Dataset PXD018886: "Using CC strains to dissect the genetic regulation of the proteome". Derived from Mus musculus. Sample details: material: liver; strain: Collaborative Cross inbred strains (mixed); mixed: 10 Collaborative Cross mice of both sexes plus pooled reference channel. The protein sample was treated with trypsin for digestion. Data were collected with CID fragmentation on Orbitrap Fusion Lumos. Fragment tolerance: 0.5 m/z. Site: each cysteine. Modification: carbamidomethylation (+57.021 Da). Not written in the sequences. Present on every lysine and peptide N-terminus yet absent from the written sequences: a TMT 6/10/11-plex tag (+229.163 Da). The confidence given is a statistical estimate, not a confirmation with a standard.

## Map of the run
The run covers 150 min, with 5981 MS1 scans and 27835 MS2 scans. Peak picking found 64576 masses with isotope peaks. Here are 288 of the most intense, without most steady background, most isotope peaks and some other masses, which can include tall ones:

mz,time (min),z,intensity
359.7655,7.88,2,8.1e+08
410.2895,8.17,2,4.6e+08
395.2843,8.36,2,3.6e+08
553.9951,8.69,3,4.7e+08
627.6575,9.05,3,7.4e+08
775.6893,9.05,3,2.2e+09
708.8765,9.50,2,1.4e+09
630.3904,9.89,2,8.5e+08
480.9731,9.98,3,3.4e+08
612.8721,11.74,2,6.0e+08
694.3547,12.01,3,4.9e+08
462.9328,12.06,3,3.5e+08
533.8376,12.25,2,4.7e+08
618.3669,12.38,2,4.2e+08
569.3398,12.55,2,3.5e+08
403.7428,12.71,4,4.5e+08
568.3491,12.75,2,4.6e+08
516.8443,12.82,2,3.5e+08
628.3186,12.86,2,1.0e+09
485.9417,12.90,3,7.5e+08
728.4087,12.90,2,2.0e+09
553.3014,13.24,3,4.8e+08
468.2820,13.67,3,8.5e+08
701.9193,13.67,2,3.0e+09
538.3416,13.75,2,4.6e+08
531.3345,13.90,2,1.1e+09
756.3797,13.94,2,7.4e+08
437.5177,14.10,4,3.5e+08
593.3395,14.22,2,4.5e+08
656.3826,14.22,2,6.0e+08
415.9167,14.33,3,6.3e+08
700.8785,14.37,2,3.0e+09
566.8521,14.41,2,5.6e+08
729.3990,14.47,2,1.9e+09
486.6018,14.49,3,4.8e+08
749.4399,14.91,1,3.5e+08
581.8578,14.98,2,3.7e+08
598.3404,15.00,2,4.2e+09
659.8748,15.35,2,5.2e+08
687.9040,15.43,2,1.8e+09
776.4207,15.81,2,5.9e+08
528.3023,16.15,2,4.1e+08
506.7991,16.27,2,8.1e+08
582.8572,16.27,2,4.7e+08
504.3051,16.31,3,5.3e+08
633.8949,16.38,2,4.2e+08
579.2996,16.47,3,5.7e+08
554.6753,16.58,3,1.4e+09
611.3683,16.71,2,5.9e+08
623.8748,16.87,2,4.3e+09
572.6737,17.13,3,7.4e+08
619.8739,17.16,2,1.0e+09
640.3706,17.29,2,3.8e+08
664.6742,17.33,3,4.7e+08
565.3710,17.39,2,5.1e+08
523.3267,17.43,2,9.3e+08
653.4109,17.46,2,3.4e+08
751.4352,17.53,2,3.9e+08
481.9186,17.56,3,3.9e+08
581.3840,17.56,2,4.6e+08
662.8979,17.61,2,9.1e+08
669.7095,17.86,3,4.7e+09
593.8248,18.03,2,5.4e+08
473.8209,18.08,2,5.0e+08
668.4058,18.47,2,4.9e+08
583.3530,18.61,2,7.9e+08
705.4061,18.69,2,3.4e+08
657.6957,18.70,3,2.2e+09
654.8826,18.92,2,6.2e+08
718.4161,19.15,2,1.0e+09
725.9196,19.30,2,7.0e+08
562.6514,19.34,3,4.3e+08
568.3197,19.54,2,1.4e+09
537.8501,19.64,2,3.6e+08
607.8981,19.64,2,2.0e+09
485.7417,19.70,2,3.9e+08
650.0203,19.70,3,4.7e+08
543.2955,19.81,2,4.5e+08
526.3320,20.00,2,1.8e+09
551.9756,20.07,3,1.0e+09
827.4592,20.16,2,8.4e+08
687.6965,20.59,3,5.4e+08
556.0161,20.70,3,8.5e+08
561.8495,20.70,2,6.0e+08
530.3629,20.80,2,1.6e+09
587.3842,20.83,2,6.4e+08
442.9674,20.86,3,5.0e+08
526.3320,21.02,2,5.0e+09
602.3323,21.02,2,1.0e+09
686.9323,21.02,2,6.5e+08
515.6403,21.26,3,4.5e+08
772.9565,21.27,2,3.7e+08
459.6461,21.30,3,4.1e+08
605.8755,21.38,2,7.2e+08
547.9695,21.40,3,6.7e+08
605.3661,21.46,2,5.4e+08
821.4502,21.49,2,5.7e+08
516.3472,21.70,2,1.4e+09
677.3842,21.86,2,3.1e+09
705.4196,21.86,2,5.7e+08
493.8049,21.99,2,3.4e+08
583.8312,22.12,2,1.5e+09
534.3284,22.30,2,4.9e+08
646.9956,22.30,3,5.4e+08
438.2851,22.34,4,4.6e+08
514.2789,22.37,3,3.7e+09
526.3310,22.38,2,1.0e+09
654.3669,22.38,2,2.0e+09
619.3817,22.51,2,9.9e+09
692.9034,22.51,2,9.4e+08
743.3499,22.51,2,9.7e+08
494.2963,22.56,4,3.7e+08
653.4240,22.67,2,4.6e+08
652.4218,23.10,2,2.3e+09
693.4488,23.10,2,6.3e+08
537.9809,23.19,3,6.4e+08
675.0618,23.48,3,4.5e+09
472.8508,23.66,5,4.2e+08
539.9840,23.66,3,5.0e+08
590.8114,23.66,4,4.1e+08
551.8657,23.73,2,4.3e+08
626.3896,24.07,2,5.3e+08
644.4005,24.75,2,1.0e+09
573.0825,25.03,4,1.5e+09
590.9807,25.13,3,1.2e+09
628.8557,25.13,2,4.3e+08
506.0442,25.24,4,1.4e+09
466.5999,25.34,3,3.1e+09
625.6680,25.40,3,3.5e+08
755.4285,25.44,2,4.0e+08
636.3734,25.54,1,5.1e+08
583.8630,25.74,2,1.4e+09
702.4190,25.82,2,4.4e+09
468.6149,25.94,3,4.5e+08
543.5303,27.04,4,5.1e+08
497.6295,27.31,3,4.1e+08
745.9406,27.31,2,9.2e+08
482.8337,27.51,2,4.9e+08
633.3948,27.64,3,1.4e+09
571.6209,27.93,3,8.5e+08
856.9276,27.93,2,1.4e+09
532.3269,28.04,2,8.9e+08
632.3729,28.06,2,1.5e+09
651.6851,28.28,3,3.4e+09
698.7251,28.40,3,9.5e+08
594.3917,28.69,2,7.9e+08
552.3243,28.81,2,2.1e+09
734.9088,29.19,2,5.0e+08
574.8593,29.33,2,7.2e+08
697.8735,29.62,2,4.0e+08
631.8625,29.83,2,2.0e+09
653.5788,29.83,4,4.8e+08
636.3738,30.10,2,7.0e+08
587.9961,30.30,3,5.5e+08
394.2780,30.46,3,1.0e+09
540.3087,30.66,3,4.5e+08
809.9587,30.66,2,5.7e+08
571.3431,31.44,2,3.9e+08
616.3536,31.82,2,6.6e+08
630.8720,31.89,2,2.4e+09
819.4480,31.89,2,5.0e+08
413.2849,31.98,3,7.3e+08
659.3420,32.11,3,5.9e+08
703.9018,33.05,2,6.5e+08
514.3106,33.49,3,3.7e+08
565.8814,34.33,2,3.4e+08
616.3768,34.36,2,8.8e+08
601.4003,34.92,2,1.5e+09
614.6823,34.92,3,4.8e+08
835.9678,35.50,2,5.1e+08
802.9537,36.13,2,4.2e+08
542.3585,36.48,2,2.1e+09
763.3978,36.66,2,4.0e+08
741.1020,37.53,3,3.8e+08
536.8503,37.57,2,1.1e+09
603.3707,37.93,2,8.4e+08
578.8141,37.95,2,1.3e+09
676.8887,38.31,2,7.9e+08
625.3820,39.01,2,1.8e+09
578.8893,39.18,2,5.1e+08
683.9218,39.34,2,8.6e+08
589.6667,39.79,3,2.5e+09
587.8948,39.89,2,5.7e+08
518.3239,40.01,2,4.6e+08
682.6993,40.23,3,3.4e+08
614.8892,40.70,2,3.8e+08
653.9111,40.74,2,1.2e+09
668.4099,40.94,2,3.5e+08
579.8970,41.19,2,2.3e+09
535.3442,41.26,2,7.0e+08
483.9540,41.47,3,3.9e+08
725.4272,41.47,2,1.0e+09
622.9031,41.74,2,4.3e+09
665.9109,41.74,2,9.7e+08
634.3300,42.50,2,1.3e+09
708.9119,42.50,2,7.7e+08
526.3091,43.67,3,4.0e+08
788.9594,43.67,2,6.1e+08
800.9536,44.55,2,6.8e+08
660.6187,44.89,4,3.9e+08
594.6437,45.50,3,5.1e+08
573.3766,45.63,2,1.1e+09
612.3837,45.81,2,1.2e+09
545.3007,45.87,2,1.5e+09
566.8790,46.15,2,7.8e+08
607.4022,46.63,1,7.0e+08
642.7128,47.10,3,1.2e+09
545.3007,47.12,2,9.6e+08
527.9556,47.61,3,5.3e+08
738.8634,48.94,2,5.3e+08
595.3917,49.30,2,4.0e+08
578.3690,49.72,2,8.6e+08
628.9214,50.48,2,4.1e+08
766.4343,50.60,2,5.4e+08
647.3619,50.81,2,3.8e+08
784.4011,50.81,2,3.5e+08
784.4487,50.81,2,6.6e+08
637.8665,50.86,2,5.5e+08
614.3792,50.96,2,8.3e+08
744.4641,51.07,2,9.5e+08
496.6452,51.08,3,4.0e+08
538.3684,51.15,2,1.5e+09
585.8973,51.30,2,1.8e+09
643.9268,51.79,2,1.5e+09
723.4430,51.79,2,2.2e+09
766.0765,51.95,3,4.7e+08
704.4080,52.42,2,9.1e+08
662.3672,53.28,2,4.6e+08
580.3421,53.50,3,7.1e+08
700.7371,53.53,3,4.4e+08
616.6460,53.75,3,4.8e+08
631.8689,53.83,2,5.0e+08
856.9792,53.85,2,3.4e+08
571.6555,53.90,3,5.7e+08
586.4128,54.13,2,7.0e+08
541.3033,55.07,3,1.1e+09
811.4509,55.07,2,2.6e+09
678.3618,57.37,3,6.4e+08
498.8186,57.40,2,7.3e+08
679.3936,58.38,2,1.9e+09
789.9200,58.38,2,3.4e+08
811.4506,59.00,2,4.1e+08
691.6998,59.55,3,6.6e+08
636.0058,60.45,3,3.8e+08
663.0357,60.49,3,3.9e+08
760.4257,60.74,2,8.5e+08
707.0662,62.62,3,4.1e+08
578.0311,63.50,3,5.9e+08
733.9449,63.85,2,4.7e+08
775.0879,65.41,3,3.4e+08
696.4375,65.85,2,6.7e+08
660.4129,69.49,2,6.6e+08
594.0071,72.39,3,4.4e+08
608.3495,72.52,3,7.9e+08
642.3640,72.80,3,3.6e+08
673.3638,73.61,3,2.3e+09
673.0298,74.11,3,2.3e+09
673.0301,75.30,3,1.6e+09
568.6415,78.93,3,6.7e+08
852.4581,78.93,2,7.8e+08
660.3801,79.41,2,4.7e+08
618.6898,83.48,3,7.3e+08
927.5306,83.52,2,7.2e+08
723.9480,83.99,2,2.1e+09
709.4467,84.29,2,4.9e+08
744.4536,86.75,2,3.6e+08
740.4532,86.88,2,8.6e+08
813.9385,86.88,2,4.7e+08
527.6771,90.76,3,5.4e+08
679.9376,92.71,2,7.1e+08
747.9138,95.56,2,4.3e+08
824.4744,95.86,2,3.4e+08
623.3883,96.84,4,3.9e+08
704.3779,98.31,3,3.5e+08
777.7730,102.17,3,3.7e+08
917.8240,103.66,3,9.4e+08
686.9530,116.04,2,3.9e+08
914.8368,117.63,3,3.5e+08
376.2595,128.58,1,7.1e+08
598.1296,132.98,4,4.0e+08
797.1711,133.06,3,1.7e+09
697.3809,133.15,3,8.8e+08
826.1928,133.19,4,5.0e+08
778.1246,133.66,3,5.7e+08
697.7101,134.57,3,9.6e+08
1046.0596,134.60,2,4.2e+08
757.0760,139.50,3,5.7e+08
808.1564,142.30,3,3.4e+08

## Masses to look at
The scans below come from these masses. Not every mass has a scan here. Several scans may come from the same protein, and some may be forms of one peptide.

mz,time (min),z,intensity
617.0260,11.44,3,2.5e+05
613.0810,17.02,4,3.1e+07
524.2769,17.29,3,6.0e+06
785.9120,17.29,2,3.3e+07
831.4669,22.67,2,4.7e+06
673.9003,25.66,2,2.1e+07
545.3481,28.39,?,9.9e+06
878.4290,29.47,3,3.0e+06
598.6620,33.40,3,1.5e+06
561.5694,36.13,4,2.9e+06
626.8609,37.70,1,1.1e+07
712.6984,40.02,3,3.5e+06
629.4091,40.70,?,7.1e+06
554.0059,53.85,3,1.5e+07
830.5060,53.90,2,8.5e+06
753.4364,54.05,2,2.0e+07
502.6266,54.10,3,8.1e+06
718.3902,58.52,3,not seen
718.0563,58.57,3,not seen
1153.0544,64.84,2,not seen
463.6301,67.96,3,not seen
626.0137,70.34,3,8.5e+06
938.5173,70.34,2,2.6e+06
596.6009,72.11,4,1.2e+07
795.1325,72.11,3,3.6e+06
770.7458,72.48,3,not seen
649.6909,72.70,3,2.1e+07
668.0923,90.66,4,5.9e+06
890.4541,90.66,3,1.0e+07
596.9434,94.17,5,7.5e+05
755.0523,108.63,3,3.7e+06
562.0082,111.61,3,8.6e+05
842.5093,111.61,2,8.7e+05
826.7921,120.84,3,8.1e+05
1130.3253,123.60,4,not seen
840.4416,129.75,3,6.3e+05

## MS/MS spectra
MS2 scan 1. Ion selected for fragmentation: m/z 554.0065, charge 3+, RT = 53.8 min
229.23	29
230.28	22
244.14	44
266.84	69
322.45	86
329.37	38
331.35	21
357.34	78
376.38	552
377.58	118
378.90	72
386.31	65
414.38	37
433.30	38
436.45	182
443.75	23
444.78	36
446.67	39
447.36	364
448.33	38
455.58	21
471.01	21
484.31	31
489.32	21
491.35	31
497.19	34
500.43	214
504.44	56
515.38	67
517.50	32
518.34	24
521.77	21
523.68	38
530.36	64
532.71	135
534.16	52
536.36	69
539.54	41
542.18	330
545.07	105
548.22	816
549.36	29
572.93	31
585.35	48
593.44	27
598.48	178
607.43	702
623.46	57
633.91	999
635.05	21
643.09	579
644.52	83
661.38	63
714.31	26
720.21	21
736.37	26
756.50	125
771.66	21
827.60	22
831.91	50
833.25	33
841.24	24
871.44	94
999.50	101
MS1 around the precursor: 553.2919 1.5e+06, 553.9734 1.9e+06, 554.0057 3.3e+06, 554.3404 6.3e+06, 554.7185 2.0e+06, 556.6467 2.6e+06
What each peak is: 376.38 (y1) | 447.36 (y2) | 661.38 (y4) | 515.38 (b3) | 756.50 (b5) | 871.44 (b6) | 436.45 (b6^2+) | 999.50 (b7) | 607.43 (b9^2+) | 643.09 (b10^2+) | 530.36 (y3-H2O) | 644.52 (y4-NH3) | 598.48 (b9-H2O^2+) | 633.91 (b10-H2O^2+) | 322.45 (b4^2+ or y4-H2O^2+) | 500.43 (b7^2+ or y7-H2O^2+) | 377.58 (y1 iso1) | 448.33 (y2 iso1)
Shortlist:
1. VSVQLDQLTAK (confidence 99%)

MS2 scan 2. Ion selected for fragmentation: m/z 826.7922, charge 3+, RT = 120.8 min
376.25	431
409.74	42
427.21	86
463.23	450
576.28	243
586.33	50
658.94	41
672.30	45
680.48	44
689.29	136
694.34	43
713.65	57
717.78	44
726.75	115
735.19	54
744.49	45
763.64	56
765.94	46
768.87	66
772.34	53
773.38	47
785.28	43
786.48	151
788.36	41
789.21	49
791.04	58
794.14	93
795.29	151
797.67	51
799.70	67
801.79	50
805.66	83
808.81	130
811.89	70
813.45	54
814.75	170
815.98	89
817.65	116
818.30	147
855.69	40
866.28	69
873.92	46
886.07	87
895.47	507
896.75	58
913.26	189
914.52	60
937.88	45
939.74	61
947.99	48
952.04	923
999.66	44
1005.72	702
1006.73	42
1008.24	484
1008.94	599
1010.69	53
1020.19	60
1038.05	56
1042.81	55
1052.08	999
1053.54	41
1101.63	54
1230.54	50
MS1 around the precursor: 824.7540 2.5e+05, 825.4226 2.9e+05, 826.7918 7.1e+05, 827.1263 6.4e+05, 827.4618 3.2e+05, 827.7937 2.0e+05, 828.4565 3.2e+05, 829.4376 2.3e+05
What each peak is: 376.25 (y1) | 463.23 (y2) | 576.28 (y3) | 818.30 (y5) | 785.28 (b5) | 913.26 (b6) | 1230.54 (b9) | 795.29 (b12^2+) | 895.47 (b14^2+) | 952.04 (b15^2+) | 1008.94 (b16^2+) | 1052.08 (b17^2+) | 786.48 (b12-H2O^2+) | 689.29 (y4 or y10^2+)
Shortlist:
1. ITVELQSTEEETAELLSK (confidence 99%)

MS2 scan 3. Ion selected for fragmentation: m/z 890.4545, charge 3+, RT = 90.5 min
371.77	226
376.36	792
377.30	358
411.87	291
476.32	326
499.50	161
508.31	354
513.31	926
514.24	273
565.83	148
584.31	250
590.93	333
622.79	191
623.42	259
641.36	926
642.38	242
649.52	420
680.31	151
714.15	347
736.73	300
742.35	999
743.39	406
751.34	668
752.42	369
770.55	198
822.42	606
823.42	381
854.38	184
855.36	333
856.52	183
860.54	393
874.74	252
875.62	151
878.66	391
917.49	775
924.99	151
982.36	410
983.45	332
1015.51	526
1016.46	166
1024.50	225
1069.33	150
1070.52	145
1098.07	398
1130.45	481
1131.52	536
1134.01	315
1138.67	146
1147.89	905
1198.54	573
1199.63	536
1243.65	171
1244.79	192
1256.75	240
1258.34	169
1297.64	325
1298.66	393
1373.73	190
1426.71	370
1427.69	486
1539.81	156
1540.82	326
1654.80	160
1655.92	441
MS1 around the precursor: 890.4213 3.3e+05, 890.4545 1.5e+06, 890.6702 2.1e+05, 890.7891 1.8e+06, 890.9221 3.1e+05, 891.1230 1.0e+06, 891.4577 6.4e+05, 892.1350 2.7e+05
What each peak is: 376.36 (y1) | 513.31 (y2) | 1198.54 (y9) | 1297.64 (y10) | 649.52 (y10^2+) | 1540.82 (y12) | 736.73 (b11^2+) | 1147.89 (b19^2+) | 680.31 (y4-NH3) | 1138.67 (b19-H2O^2+) | 854.38 (a6) | 514.24 (y2 iso1) | 1199.63 (y9 iso1)
Shortlist:
1. AVYFGDSCQDVLSMLGSPHK (confidence 90%)

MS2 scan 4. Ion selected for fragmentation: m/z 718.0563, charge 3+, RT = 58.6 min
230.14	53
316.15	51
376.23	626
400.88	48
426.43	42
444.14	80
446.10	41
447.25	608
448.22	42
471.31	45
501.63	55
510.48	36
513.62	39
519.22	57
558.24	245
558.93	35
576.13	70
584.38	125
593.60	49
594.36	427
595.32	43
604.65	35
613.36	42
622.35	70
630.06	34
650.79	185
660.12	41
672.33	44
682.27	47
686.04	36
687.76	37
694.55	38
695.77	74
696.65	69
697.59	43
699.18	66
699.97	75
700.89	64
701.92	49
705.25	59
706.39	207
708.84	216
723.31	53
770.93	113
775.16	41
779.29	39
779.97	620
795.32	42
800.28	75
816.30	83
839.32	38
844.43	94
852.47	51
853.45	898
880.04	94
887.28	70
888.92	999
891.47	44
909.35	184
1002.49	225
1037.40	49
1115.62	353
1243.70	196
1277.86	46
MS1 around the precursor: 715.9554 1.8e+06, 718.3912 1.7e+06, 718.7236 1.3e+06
What each peak is: 376.23 (y1) | 447.25 (y2) | 594.36 (y3) | 723.31 (y4) | 852.47 (y5) | 909.35 (y6) | 519.22 (y7^2+) | 471.31 (b2) | 584.38 (b3) | 800.28 (b5) | 444.14 (b6^2+) | 1002.49 (b7) | 1115.62 (b8) | 558.24 (b8^2+) | 1243.70 (b9) | 622.35 (b9^2+) | 650.79 (b10^2+) | 779.97 (b12^2+) | 853.45 (b13^2+) | 888.92 (b14^2+) | 891.47 (y6-H2O) | 613.36 (b9-H2O^2+) | 770.93 (b12-H2O^2+) | 844.43 (b13-H2O^2+) | 880.04 (b14-H2O^2+) | 706.39 (y4-NH3 or b11-H2O^2+) | 448.22 (y2 iso1) | 595.32 (y3 iso1)
Shortlist:
1. QLLDTSDIQGEEFAK (confidence 99%)

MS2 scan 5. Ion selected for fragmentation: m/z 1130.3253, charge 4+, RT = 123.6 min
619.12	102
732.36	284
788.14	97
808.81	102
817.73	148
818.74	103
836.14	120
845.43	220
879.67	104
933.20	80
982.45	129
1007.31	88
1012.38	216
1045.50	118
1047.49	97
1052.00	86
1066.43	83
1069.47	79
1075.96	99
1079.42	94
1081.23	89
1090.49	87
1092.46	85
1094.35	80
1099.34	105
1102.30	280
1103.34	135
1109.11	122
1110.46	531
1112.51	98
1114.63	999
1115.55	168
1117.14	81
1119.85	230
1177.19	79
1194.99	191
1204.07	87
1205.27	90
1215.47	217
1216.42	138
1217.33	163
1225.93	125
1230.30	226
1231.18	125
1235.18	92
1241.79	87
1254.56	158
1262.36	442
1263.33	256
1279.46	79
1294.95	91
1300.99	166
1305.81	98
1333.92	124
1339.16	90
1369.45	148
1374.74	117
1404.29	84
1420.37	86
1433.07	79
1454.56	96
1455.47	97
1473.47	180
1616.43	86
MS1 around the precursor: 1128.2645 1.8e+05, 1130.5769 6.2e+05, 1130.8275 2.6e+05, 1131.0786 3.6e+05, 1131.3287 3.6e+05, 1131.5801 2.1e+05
What each peak is: 619.12 (y3) | 732.36 (y4) | 845.43 (y5) | 982.45 (y6) | 788.14 (y11^2+) | 1262.36 (y17^2+) | 879.67 (y18^3+) | 1369.45 (y19^2+) | 1215.47 (b9) | 1333.92 (b20^2+) | 1254.56 (b10-H2O) | 1216.42 (b9 iso1)
Shortlist:
1. AGEYSVTYDGFNTFTIPKTDYDNFLM[+15.9949]AHLINEK (confidence 90%)

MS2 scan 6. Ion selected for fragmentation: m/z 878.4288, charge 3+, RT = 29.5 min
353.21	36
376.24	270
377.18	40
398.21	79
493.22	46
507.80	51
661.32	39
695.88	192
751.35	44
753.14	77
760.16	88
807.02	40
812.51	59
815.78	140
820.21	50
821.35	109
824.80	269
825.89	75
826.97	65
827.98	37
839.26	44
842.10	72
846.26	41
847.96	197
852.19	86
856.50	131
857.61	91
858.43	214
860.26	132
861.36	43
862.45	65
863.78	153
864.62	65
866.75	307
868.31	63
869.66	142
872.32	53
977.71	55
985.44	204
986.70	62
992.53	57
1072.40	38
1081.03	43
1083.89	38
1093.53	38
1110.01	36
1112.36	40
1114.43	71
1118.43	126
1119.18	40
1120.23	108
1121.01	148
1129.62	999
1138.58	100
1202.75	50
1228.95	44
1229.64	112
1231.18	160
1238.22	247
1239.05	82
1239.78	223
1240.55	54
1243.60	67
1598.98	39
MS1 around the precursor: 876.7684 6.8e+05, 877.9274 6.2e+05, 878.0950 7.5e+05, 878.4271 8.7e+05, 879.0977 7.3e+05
What each peak is: 376.24 (y1) | 661.32 (y4) | 992.53 (y7) | 695.88 (y10^2+) | 760.16 (y11^2+) | 824.80 (y12^2+) | 985.44 (b6) | 1114.43 (b7) | 1243.60 (b8) | 821.35 (b11^2+) | 862.45 (y6-NH3) | 751.35 (y11-H2O^2+) | 815.78 (y12-H2O^2+) | 812.51 (b11-H2O^2+)
Shortlist:
1. FHTVRDEECSELSMVADK with a sodium ion in place of a proton (+21.982 Da) (unlocalised) (confidence 40%)

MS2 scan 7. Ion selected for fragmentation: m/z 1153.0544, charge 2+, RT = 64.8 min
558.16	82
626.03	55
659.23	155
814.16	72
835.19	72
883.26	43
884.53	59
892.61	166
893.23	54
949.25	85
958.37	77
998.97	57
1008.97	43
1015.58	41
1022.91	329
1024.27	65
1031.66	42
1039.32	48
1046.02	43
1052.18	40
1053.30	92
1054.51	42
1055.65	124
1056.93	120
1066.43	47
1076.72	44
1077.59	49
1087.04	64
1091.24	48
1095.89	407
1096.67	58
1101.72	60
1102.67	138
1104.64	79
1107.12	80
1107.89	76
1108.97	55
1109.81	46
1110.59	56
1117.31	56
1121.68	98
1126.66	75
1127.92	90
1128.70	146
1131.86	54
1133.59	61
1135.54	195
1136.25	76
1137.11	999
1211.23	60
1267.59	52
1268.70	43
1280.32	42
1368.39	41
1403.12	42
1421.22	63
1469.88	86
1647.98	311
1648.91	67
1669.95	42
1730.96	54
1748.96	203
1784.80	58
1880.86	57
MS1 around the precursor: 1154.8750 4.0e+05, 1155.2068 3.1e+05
What each peak is: no ion series assigned
Shortlist: no reliable match

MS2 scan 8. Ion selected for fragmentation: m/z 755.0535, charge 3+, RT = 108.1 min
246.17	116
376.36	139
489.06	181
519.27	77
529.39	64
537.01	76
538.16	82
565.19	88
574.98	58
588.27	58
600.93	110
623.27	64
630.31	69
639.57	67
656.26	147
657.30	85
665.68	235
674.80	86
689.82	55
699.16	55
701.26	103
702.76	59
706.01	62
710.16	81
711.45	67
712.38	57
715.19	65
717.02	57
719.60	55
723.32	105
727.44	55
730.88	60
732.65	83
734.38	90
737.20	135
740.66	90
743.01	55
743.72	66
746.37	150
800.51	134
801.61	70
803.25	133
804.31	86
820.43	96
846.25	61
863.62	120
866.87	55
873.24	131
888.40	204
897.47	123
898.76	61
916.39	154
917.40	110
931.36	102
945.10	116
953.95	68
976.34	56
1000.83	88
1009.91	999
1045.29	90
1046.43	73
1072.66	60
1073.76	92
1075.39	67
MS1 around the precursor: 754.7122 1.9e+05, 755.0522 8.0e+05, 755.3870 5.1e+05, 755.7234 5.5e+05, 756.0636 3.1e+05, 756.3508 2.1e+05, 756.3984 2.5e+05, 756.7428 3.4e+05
What each peak is: 246.17 (y2) | 519.27 (y5) | 656.26 (y6) | 803.25 (y7) | 916.39 (y8) | 732.65 (y13^2+) | 588.27 (b3) | 701.26 (b4) | 800.51 (b5) | 931.36 (b6) | 674.80 (b10^2+) | 730.88 (b11^2+) | 873.24 (b13^2+) | 1009.91 (b16^2+) | 600.93 (b9-H2O^2+ or y11-NH3^2+) | 1045.29 (y9 or b17^2+) | 801.61 (b5 iso1) | 917.40 (y8 iso1)
Shortlist:
1. NMLLVMDTAEIFHSADAR (confidence 99%)

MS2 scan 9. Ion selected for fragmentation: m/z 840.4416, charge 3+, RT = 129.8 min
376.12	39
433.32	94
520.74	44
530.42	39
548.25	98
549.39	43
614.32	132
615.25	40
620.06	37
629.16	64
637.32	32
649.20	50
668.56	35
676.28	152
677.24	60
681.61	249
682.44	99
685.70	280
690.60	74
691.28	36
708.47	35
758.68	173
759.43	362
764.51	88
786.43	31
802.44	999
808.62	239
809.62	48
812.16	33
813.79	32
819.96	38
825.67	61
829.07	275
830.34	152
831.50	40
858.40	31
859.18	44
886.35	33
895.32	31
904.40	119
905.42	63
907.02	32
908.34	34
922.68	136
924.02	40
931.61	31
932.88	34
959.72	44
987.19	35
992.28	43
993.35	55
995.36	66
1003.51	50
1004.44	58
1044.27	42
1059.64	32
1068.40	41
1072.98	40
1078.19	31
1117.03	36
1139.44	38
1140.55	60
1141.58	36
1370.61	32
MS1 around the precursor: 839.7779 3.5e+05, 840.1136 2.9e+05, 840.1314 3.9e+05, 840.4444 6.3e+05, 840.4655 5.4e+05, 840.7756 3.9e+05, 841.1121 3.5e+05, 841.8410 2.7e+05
What each peak is: 376.12 (y1) | 433.32 (y2) | 548.25 (y3) | 676.28 (y4) | 904.40 (y6) | 1003.51 (y7) | 959.72 (y15^2+) | 685.70 (b10^2+) | 758.68 (b11^2+) | 808.62 (b12^2+) | 922.68 (b14^2+) | 549.39 (y3 iso1) | 677.24 (y4 iso1) | 905.42 (y6 iso1)
Shortlist:
1. CDPPLEVTDLFVDIQDGK (confidence 90%)

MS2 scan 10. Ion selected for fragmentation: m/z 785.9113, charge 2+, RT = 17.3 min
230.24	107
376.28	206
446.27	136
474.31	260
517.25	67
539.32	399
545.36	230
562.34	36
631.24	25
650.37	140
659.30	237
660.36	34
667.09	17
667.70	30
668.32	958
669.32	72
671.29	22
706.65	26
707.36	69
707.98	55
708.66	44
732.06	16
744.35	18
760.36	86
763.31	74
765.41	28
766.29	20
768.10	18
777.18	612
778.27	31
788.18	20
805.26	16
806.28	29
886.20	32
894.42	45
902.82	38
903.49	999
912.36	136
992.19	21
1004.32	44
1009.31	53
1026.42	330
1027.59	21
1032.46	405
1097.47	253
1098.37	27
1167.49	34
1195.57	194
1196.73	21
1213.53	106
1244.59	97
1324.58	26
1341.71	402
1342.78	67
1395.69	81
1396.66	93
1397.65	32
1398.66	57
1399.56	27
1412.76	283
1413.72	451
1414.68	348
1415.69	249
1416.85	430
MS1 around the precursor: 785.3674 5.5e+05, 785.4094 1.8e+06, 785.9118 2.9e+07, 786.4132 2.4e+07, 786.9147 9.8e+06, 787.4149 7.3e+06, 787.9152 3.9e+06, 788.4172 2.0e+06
What each peak is: 376.28 (y1) | 539.32 (y2) | 668.32 (y3) | 912.36 (y5) | 1026.42 (y6) | 1097.47 (y7) | 1244.59 (y8) | 474.31 (b2) | 545.36 (b3) | 659.30 (b4) | 903.49 (b6) | 1032.46 (b7) | 1195.57 (b8) | 650.37 (y3-H2O) | 765.41 (y4-H2O) | 894.42 (y5-H2O) | 446.27 (a2) | 517.25 (a3) | 760.36 (a5) | 1167.49 (a8) | 777.18 (parent-H2O^2+) | 660.36 (b4 iso1) | 669.32 (y3 iso1) | 1027.59 (y6 iso1) | 1098.37 (y7 iso1) | 1196.73 (b8 iso1)
Shortlist:
1. PFANEDEYK (confidence 99%)

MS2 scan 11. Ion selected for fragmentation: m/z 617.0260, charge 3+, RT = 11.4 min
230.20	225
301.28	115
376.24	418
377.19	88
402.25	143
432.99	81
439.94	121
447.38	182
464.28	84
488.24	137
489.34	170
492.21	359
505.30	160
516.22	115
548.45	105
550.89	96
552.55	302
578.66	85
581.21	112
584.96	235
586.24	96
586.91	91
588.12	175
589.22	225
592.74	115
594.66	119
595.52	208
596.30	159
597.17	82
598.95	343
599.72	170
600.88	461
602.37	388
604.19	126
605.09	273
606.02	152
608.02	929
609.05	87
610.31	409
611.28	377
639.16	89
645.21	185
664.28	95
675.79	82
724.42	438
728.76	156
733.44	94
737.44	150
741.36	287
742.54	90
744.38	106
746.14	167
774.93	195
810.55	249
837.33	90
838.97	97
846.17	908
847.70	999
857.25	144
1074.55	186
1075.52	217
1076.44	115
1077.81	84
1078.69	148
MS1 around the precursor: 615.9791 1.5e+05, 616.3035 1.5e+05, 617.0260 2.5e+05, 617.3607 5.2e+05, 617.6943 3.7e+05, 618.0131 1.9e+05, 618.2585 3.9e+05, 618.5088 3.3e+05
What each peak is: 376.24 (y1) | 733.44 (y2) | 432.99 (y3^2+) | 552.55 (y6^2+) | 675.79 (y8^2+) | 724.42 (y9^2+) | 774.93 (y10^2+) | 301.28 (b1) | 402.25 (b2) | 586.24 (b4) | 737.44 (b10^2+) | 377.19 (y1 iso1)
Shortlist:
1. ATPSCPAAMKK (confidence 95%)

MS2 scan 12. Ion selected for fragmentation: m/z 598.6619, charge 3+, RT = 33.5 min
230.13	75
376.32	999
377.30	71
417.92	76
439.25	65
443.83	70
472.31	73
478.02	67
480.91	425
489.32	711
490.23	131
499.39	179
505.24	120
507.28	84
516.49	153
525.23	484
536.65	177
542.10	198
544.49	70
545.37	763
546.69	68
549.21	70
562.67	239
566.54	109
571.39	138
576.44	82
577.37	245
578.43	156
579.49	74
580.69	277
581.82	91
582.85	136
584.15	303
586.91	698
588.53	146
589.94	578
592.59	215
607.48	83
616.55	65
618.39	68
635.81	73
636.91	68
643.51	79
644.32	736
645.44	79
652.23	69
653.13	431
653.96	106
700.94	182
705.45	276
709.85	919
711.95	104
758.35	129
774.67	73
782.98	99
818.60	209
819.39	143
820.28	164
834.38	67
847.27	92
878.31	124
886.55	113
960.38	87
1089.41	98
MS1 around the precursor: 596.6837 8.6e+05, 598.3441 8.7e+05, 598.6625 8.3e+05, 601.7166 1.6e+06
What each peak is: 376.32 (y1) | 489.32 (y2) | 618.39 (y3) | 705.45 (y4) | 834.38 (y5) | 417.92 (y5^2+) | 588.53 (y8^2+) | 653.13 (y9^2+) | 847.27 (b5) | 960.38 (b6) | 480.91 (b6^2+) | 1089.41 (b7) | 545.37 (b7^2+) | 709.85 (b10^2+) | 700.94 (b10-H2O^2+) | 377.30 (y1 iso1)
Shortlist:
1. IM[+15.9949]ENNLESELK (confidence 99%)

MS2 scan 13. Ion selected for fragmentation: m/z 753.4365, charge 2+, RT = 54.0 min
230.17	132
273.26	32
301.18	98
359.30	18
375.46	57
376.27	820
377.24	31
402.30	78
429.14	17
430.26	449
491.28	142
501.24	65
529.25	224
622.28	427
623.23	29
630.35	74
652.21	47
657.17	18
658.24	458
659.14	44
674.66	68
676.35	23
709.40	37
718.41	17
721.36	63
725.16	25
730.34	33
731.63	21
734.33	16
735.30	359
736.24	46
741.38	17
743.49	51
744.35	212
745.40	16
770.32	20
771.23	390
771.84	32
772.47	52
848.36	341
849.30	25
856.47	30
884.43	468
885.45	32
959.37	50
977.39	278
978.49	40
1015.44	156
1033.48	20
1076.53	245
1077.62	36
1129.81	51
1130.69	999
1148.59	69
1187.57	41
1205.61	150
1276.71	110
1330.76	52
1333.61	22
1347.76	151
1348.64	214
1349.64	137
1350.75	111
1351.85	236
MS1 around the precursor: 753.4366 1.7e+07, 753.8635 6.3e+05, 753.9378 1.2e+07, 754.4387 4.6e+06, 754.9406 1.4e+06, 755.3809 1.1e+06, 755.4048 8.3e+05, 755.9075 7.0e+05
What each peak is: 376.27 (y1) | 491.28 (y2) | 622.28 (y3) | 735.30 (y4) | 848.36 (y5) | 977.39 (y6) | 1076.53 (y7) | 1205.61 (y8) | 301.18 (b1) | 430.26 (b2) | 529.25 (b3) | 658.24 (b4) | 771.23 (b5) | 884.43 (b6) | 1015.44 (b7) | 1130.69 (b8) | 718.41 (y4-NH3) | 959.37 (y6-H2O) | 1187.57 (y8-H2O) | 273.26 (a1) | 402.30 (a2) | 501.24 (a3) | 630.35 (a4) | 856.47 (a6) | 744.35 (parent-H2O^2+) | 377.24 (y1 iso1) | 623.23 (y3 iso1) | 659.14 (b4 iso1) | 736.24 (y4 iso1) | 849.30 (y5 iso1) | 885.45 (b6 iso1) | 978.49 (y6 iso1) | 1077.62 (y7 iso1)
Shortlist:
1. AEVELIMDK (confidence 99%)

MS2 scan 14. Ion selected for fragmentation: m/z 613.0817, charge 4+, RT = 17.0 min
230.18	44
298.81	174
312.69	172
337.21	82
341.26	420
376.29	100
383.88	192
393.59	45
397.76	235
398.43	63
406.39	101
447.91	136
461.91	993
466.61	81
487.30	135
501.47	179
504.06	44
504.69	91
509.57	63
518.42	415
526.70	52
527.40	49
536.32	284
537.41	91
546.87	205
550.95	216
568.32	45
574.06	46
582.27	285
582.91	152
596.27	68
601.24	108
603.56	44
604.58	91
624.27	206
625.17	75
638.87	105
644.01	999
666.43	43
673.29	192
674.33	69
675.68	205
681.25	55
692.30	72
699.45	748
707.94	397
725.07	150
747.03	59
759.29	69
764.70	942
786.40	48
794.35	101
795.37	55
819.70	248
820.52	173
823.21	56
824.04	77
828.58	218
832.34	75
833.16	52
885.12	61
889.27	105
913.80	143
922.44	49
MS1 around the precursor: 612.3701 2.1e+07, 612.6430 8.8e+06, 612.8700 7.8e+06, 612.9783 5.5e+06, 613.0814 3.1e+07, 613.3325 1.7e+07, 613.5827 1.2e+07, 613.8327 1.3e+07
What each peak is: 376.29 (y1) | 536.32 (y2) | 673.29 (y3) | 337.21 (y3^2+) | 786.40 (y4) | 501.47 (y6^2+) | 550.95 (y7^2+) | 644.01 (y9^2+) | 707.94 (y10^2+) | 764.70 (y11^2+) | 828.58 (y12^2+) | 885.12 (y13^2+) | 913.80 (y14^2+) | 487.30 (b2) | 624.27 (b3) | 312.69 (b3^2+) | 681.25 (b4) | 341.26 (b4^2+) | 794.35 (b5) | 397.76 (b5^2+) | 922.44 (b6) | 461.91 (b6^2+) | 518.42 (b7^2+) | 582.27 (b8^2+) | 675.68 (b10^2+) | 725.07 (b11^2+) | 832.34 (b13^2+) | 889.27 (b14^2+) | 638.87 (b15^3+) | 596.27 (a3) | 537.41 (y2 iso1) | 625.17 (b3 iso1) | 674.33 (y3 iso1) | 795.37 (b5 iso1)
Shortlist:
1. EQHGLQLQGEVSQLHCK (confidence 99%)

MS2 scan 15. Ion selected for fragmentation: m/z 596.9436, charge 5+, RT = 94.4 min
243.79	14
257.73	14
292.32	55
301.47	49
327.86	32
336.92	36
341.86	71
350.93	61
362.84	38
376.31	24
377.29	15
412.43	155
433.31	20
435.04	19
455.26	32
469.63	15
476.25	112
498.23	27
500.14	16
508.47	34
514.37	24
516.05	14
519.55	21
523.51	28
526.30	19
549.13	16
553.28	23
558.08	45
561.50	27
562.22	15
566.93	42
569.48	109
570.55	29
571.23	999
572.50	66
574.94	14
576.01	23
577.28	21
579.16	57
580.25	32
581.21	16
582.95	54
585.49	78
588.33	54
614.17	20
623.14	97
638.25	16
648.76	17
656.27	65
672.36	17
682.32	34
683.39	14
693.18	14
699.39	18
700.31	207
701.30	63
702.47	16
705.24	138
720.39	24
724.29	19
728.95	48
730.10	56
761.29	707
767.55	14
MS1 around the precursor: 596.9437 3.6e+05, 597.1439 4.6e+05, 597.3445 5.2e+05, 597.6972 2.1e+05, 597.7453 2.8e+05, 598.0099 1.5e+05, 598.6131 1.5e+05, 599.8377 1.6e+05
What each peak is: no ion series assigned
Shortlist: not identified

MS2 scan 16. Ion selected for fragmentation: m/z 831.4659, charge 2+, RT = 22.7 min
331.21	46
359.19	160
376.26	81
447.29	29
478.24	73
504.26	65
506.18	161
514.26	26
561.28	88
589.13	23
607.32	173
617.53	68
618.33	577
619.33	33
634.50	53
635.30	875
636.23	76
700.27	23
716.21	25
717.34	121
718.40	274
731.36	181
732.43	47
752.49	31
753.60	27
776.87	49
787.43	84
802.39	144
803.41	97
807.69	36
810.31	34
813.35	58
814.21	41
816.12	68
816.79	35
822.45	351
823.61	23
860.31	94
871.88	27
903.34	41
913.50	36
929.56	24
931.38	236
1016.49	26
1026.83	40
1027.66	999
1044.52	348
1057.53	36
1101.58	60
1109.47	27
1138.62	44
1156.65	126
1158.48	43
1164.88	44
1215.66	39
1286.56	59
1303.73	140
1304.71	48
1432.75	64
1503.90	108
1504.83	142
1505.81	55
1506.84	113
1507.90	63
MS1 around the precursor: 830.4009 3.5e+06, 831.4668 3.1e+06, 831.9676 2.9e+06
What each peak is: 376.26 (y1) | 447.29 (y2) | 504.26 (y3) | 561.28 (y4) | 618.33 (y5) | 731.36 (y6) | 802.39 (y7) | 1027.66 (y9) | 514.26 (y9^2+) | 1156.65 (y10) | 1303.73 (y11) | 359.19 (b1) | 506.18 (b2) | 635.30 (b3) | 860.31 (b5) | 931.38 (b6) | 1044.52 (b7) | 1101.58 (b8) | 1158.48 (b9) | 1215.66 (b10) | 1138.62 (y10-H2O) | 331.21 (a1) | 478.24 (a2) | 607.32 (a3) | 1016.49 (a7) | 822.45 (parent-H2O^2+) | 619.33 (y5 iso1) | 636.23 (b3 iso1) | 803.41 (y7 iso1) | 1304.71 (y11 iso1)
Shortlist:
1. EFEPQAIGGGAK (confidence 99%)

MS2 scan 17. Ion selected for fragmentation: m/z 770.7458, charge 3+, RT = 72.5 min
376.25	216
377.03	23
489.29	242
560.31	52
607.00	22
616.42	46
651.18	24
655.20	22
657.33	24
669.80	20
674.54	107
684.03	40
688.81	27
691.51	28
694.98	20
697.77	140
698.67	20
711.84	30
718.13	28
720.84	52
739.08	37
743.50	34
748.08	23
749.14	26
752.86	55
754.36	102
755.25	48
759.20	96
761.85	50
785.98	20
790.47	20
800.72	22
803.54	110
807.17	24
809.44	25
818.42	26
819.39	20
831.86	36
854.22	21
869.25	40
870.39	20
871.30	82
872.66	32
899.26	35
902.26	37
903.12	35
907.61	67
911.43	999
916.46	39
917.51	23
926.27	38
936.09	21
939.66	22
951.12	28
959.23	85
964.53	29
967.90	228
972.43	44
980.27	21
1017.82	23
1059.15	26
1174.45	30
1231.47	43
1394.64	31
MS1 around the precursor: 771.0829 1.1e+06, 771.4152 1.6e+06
What each peak is: 376.25 (y1) | 489.29 (y2) | 560.31 (y3) | 674.54 (y4) | 803.54 (y5) | 916.46 (y6) | 669.80 (y10^2+) | 871.30 (b6) | 972.43 (b7) | 1174.45 (b9) | 1231.47 (b10) | 616.42 (b10^2+) | 1394.64 (b11) | 697.77 (b11^2+) | 754.36 (b12^2+) | 911.43 (b15^2+) | 967.90 (b16^2+) | 657.33 (y4-NH3) | 959.23 (b16-H2O^2+) | 917.51 (y6 iso1)
Shortlist:
1. LNGEDITSDGYLENALK (confidence 99%)

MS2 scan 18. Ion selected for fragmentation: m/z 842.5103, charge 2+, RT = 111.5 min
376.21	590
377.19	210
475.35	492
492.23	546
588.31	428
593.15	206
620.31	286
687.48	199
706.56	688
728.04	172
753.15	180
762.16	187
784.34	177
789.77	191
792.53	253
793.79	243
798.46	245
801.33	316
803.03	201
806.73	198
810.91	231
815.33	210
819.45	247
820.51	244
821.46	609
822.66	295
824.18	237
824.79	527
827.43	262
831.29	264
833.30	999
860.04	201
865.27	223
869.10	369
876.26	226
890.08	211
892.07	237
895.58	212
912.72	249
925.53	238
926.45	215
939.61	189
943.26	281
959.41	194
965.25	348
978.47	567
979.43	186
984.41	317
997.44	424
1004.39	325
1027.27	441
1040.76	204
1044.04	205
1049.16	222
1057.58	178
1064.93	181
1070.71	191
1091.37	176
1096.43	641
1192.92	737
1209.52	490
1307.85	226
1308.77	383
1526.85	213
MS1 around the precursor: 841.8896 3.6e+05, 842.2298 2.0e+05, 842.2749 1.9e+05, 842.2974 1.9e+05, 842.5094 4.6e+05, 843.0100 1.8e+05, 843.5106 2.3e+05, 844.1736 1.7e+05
What each peak is: 376.21 (y1) | 475.35 (y2) | 588.31 (y3) | 687.48 (y4) | 815.33 (y5) | 978.47 (y6) | 1192.92 (y8) | 1307.85 (y9) | 492.23 (b2) | 593.15 (b3) | 706.56 (b4) | 997.44 (b6) | 1096.43 (b7) | 1209.52 (b8) | 1308.77 (b9) | 798.46 (y5-NH3) | 833.30 (parent-H2O^2+)
Shortlist:
1. FDTIYQVLVK (confidence 99%)

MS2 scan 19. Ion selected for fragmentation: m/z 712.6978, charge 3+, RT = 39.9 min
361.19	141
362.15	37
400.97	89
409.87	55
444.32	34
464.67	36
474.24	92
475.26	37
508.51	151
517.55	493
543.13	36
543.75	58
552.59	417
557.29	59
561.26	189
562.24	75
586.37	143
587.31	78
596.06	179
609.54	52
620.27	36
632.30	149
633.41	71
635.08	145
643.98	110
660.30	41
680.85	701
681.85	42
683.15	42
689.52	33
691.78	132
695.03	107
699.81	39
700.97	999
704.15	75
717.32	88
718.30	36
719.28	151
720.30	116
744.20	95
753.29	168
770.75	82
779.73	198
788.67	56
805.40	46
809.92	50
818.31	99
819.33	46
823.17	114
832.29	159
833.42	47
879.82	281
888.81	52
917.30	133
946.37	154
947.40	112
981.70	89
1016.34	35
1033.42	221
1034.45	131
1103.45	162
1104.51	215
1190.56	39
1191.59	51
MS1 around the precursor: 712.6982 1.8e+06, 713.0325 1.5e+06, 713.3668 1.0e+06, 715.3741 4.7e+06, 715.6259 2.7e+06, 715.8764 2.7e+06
What each peak is: 361.19 (y3) | 474.24 (y4) | 561.26 (y5) | 632.30 (y6) | 719.28 (y7) | 832.29 (y8) | 1103.45 (y11) | 552.59 (y11^2+) | 1190.56 (y12) | 596.06 (y12^2+) | 586.37 (b3) | 717.32 (b4) | 818.31 (b5) | 946.37 (b6) | 1033.42 (b7) | 753.29 (b12^2+) | 917.30 (b16^2+) | 981.70 (b17^2+) | 1016.34 (b7-NH3) | 643.98 (b10-H2O^2+) | 362.15 (y3 iso1) | 475.26 (y4 iso1) | 562.24 (y5 iso1) | 633.41 (y6 iso1) | 718.30 (b4 iso1) | 819.33 (b5 iso1) | 833.42 (y8 iso1) | 947.40 (b6 iso1) | 1034.45 (b7 iso1)
Shortlist:
1. DIQMTQSPSSLSASLGER (confidence 99%)

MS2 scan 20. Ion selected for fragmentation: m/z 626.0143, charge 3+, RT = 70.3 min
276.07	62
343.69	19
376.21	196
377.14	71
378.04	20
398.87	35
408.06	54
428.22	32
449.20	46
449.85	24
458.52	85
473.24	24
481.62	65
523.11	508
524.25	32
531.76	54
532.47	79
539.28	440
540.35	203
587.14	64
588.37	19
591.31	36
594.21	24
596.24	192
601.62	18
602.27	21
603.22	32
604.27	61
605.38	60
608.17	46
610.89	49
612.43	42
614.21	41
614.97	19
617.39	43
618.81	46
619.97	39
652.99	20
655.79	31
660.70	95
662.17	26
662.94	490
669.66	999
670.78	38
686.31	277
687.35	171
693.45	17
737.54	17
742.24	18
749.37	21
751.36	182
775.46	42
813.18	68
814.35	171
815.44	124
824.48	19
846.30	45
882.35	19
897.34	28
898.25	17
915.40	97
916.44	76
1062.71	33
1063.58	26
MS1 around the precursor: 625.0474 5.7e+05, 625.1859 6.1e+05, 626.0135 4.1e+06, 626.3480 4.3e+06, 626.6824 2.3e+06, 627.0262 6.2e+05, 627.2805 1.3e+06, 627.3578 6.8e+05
What each peak is: 376.21 (y1) | 539.28 (y2) | 686.31 (y3) | 604.27 (b4) | 915.40 (b7) | 458.52 (b7^2+) | 596.24 (b9^2+) | 669.66 (b10^2+) | 449.20 (b7-H2O^2+) | 660.70 (b10-H2O^2+ or b10-NH3^2+) | 751.36 (b11^2+ or y11-NH3^2+) | 814.35 (y4 or b6) | 377.14 (y1 iso1) | 540.35 (y2 iso1)
Shortlist:
1. EGTSPITFQFYK (confidence 99%)

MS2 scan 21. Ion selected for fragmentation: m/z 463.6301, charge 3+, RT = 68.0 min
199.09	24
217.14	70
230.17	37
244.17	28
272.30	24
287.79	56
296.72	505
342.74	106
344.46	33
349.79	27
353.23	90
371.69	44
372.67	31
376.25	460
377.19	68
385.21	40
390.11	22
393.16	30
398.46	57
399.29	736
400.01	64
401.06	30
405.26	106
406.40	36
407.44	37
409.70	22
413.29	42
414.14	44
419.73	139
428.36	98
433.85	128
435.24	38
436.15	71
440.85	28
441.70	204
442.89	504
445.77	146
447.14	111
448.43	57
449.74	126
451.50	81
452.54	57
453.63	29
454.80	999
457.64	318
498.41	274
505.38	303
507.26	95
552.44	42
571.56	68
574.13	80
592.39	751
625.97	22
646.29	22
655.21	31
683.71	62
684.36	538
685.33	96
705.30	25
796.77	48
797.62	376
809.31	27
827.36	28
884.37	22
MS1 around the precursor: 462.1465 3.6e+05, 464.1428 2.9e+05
What each peak is: 376.25 (y1) | 505.38 (y2) | 592.39 (y3) | 296.72 (y3^2+) | 353.23 (y4^2+) | 684.36 (b4) | 342.74 (b4^2+) | 797.62 (b5) | 399.29 (b5^2+) | 442.89 (b6^2+) | 507.26 (b7^2+) | 433.85 (b6-H2O^2+) | 498.41 (b7-H2O^2+) | 457.64 (parent-H2O^3+) | 377.19 (y1 iso1) | 685.33 (b4 iso1)
Shortlist:
1. LVELISEK (confidence 85%)
2. LVEIISEK (confidence 15%)
Mass alone cannot separate the I and L versions.

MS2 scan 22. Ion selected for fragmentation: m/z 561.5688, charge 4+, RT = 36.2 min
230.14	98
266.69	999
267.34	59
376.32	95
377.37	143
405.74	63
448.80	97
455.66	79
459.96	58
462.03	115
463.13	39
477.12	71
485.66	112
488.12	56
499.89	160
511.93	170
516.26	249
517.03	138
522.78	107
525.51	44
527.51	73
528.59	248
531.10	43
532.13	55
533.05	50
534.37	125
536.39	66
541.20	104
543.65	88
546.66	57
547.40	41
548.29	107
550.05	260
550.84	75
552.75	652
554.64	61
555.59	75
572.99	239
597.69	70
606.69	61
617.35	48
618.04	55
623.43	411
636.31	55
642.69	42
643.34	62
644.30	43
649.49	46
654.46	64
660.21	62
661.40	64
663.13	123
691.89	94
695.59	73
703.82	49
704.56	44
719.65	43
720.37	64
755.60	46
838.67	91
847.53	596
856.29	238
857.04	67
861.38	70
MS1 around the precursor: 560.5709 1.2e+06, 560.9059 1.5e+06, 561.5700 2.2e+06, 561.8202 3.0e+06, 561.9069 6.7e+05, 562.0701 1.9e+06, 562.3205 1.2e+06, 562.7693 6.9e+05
What each peak is: 266.69 (y2^2+) | 516.26 (y7^2+) | 572.99 (y8^2+) | 623.43 (y9^2+) | 691.89 (y10^2+) | 534.37 (y11^3+) | 643.34 (b4) | 861.38 (b5) | 499.89 (b6^2+) | 755.60 (b11^2+) | 847.53 (b13-H2O^2+)
Shortlist:
1. INGEW[+31.9898]HTIILASDKR (confidence 90%)

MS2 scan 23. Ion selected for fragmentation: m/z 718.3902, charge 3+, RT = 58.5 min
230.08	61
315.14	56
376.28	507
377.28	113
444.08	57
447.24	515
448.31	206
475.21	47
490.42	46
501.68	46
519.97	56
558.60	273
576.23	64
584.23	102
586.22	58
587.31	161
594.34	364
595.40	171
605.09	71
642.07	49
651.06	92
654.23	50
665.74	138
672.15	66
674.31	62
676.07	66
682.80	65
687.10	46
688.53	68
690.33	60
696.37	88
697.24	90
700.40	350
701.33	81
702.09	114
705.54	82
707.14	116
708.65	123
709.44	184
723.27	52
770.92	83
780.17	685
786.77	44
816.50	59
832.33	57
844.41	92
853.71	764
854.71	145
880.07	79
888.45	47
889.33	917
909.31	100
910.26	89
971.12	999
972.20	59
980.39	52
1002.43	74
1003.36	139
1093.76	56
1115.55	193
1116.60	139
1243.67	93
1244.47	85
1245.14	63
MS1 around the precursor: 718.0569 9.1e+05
What each peak is: 376.28 (y1) | 447.24 (y2) | 594.34 (y3) | 723.27 (y4) | 909.31 (y6) | 584.23 (b3) | 1002.43 (b7) | 501.68 (b7^2+) | 1115.55 (b8) | 558.60 (b8^2+) | 1243.67 (b9) | 651.06 (b10^2+) | 780.17 (b12^2+) | 853.71 (b13^2+) | 889.33 (b14^2+) | 832.33 (y13-H2O^2+) | 770.92 (b12-H2O^2+) | 844.41 (b13-H2O^2+) | 880.07 (b14-H2O^2+) | 377.28 (y1 iso1) | 448.31 (y2 iso1) | 595.40 (y3 iso1) | 1116.60 (b8 iso1) | 1244.47 (b9 iso1)
Shortlist:
1. QLLDTSDIQGEEFAK at M+1 (confidence 98%)

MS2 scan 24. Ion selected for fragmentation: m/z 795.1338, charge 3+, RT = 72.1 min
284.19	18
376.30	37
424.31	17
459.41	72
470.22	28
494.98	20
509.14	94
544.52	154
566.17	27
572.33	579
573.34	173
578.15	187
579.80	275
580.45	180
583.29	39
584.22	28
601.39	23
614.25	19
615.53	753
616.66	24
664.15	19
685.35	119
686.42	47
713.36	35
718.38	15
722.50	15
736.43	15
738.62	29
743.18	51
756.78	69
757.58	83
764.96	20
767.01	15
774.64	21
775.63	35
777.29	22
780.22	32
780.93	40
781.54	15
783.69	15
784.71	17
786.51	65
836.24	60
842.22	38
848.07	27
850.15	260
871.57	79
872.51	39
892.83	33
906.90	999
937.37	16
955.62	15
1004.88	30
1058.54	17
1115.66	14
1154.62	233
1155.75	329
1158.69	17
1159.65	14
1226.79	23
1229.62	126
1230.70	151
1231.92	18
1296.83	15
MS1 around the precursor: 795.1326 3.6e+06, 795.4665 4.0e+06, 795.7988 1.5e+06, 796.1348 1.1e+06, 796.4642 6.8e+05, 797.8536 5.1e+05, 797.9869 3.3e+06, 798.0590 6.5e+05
What each peak is: 376.30 (y1) | 572.33 (y3) | 685.35 (y4) | 871.57 (y5) | 1154.62 (y7) | 578.15 (y7^2+) | 718.38 (b4) | 459.41 (b6^2+) | 509.14 (b7^2+) | 544.52 (b8^2+) | 1158.69 (b9) | 579.80 (b9^2+) | 1229.62 (b10) | 615.53 (b10^2+) | 756.78 (b12^2+) | 850.15 (b13^2+) | 906.90 (b14^2+) | 573.34 (y3 iso1) | 686.42 (y4 iso1) | 872.51 (y5 iso1) | 1159.65 (b9 iso1)
Shortlist:
1. THIHQAVAAAPWWLPVK (confidence 99%)

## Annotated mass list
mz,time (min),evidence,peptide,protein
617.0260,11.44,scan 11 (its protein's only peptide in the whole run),ATPSCPAAMKK,Tmem214 (rests on one peptide)
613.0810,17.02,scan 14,EQHGLQLQGEVSQLHCK,Eea1
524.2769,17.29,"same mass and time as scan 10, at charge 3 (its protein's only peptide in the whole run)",PFANEDEYK,Crot (rests on one peptide)
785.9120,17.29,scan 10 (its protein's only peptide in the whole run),PFANEDEYK,Crot (rests on one peptide)
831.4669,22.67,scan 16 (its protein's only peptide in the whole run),EFEPQAIGGGAK,Scfd2 (rests on one peptide)
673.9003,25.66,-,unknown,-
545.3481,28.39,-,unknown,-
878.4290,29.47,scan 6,FHTVRDEECSELSMVADK with a sodium ion in place of a proton (+21.982 Da) (unlocalised) (only a guess),"Mup1 (or a close relative), if the peptide is right"
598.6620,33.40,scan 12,IM[+15.9949]ENNLESELK,Dock7
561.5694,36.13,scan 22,INGEW[+31.9898]HTIILASDKR,Mup1 (or a close relative)
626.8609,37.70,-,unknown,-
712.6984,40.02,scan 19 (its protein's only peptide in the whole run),DIQMTQSPSSLSASLGER,Igkv9-120 (or a close relative) (rests on one peptide)
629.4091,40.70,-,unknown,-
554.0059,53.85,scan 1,VSVQLDQLTAK,Eea1
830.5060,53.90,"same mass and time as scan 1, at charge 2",VSVQLDQLTAK,Eea1
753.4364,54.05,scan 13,AEVELIMDK,Trim25
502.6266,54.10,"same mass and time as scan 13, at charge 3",AEVELIMDK,Trim25
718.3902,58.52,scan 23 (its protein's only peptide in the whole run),QLLDTSDIQGEEFAK at M+1,Ripk2 (rests on one peptide)
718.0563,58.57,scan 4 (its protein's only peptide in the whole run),QLLDTSDIQGEEFAK,Ripk2 (rests on one peptide)
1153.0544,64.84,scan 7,unknown,-
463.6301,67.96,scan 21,LVELISEK,Gbp11
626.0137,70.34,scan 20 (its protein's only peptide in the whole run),EGTSPITFQFYK,Pecam1 (rests on one peptide)
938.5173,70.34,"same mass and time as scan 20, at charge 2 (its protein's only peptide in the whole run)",EGTSPITFQFYK,Pecam1 (rests on one peptide)
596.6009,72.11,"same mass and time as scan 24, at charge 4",THIHQAVAAAPWWLPVK,Sumf1
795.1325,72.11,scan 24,THIHQAVAAAPWWLPVK,Sumf1
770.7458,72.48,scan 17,LNGEDITSDGYLENALK,Gbp11
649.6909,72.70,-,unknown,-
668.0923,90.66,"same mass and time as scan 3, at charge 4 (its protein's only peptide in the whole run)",AVYFGDSCQDVLSMLGSPHK,Phaf1 (rests on one peptide)
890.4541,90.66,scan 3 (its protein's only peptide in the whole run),AVYFGDSCQDVLSMLGSPHK,Phaf1 (rests on one peptide)
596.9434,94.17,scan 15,unknown,-
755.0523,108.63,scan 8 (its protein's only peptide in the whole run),NMLLVMDTAEIFHSADAR,Gbf1 (rests on one peptide)
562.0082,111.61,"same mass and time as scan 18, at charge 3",FDTIYQVLVK,Trim25
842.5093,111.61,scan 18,FDTIYQVLVK,Trim25
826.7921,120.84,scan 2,ITVELQSTEEETAELLSK,Inpp1
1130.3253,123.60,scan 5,AGEYSVTYDGFNTFTIPKTDYDNFLM[+15.9949]AHLINEK,Mup1 (or a close relative)
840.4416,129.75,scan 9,CDPPLEVTDLFVDIQDGK,Clmn

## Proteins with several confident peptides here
- Scans 1 and 14: 2 peptides of Early endosome antigen 1 (Eea1, Q8BL66). These scans cover residues 406-422 and 686-696 of its 1411 residues.
- Scans 5 and 22: 2 peptides of Major urinary protein 1 (Mup1, P11588). These scans cover residues 33-47 and 95-127 of its 180 residues. Each could also come from a close relative. Scan 6 may belong here too.
- Scans 13 and 18: 2 peptides of E3 ubiquitin/ISG15 ligase TRIM25 (Trim25, Q61510). These scans cover residues 273-282 and 292-300 of its 634 residues.
- Scans 17 and 21: 2 peptides of Predicted gene, EG634650 (Gbp11, Q2TA93). These scans cover residues 187-203 and 381-388 of its 619 residues.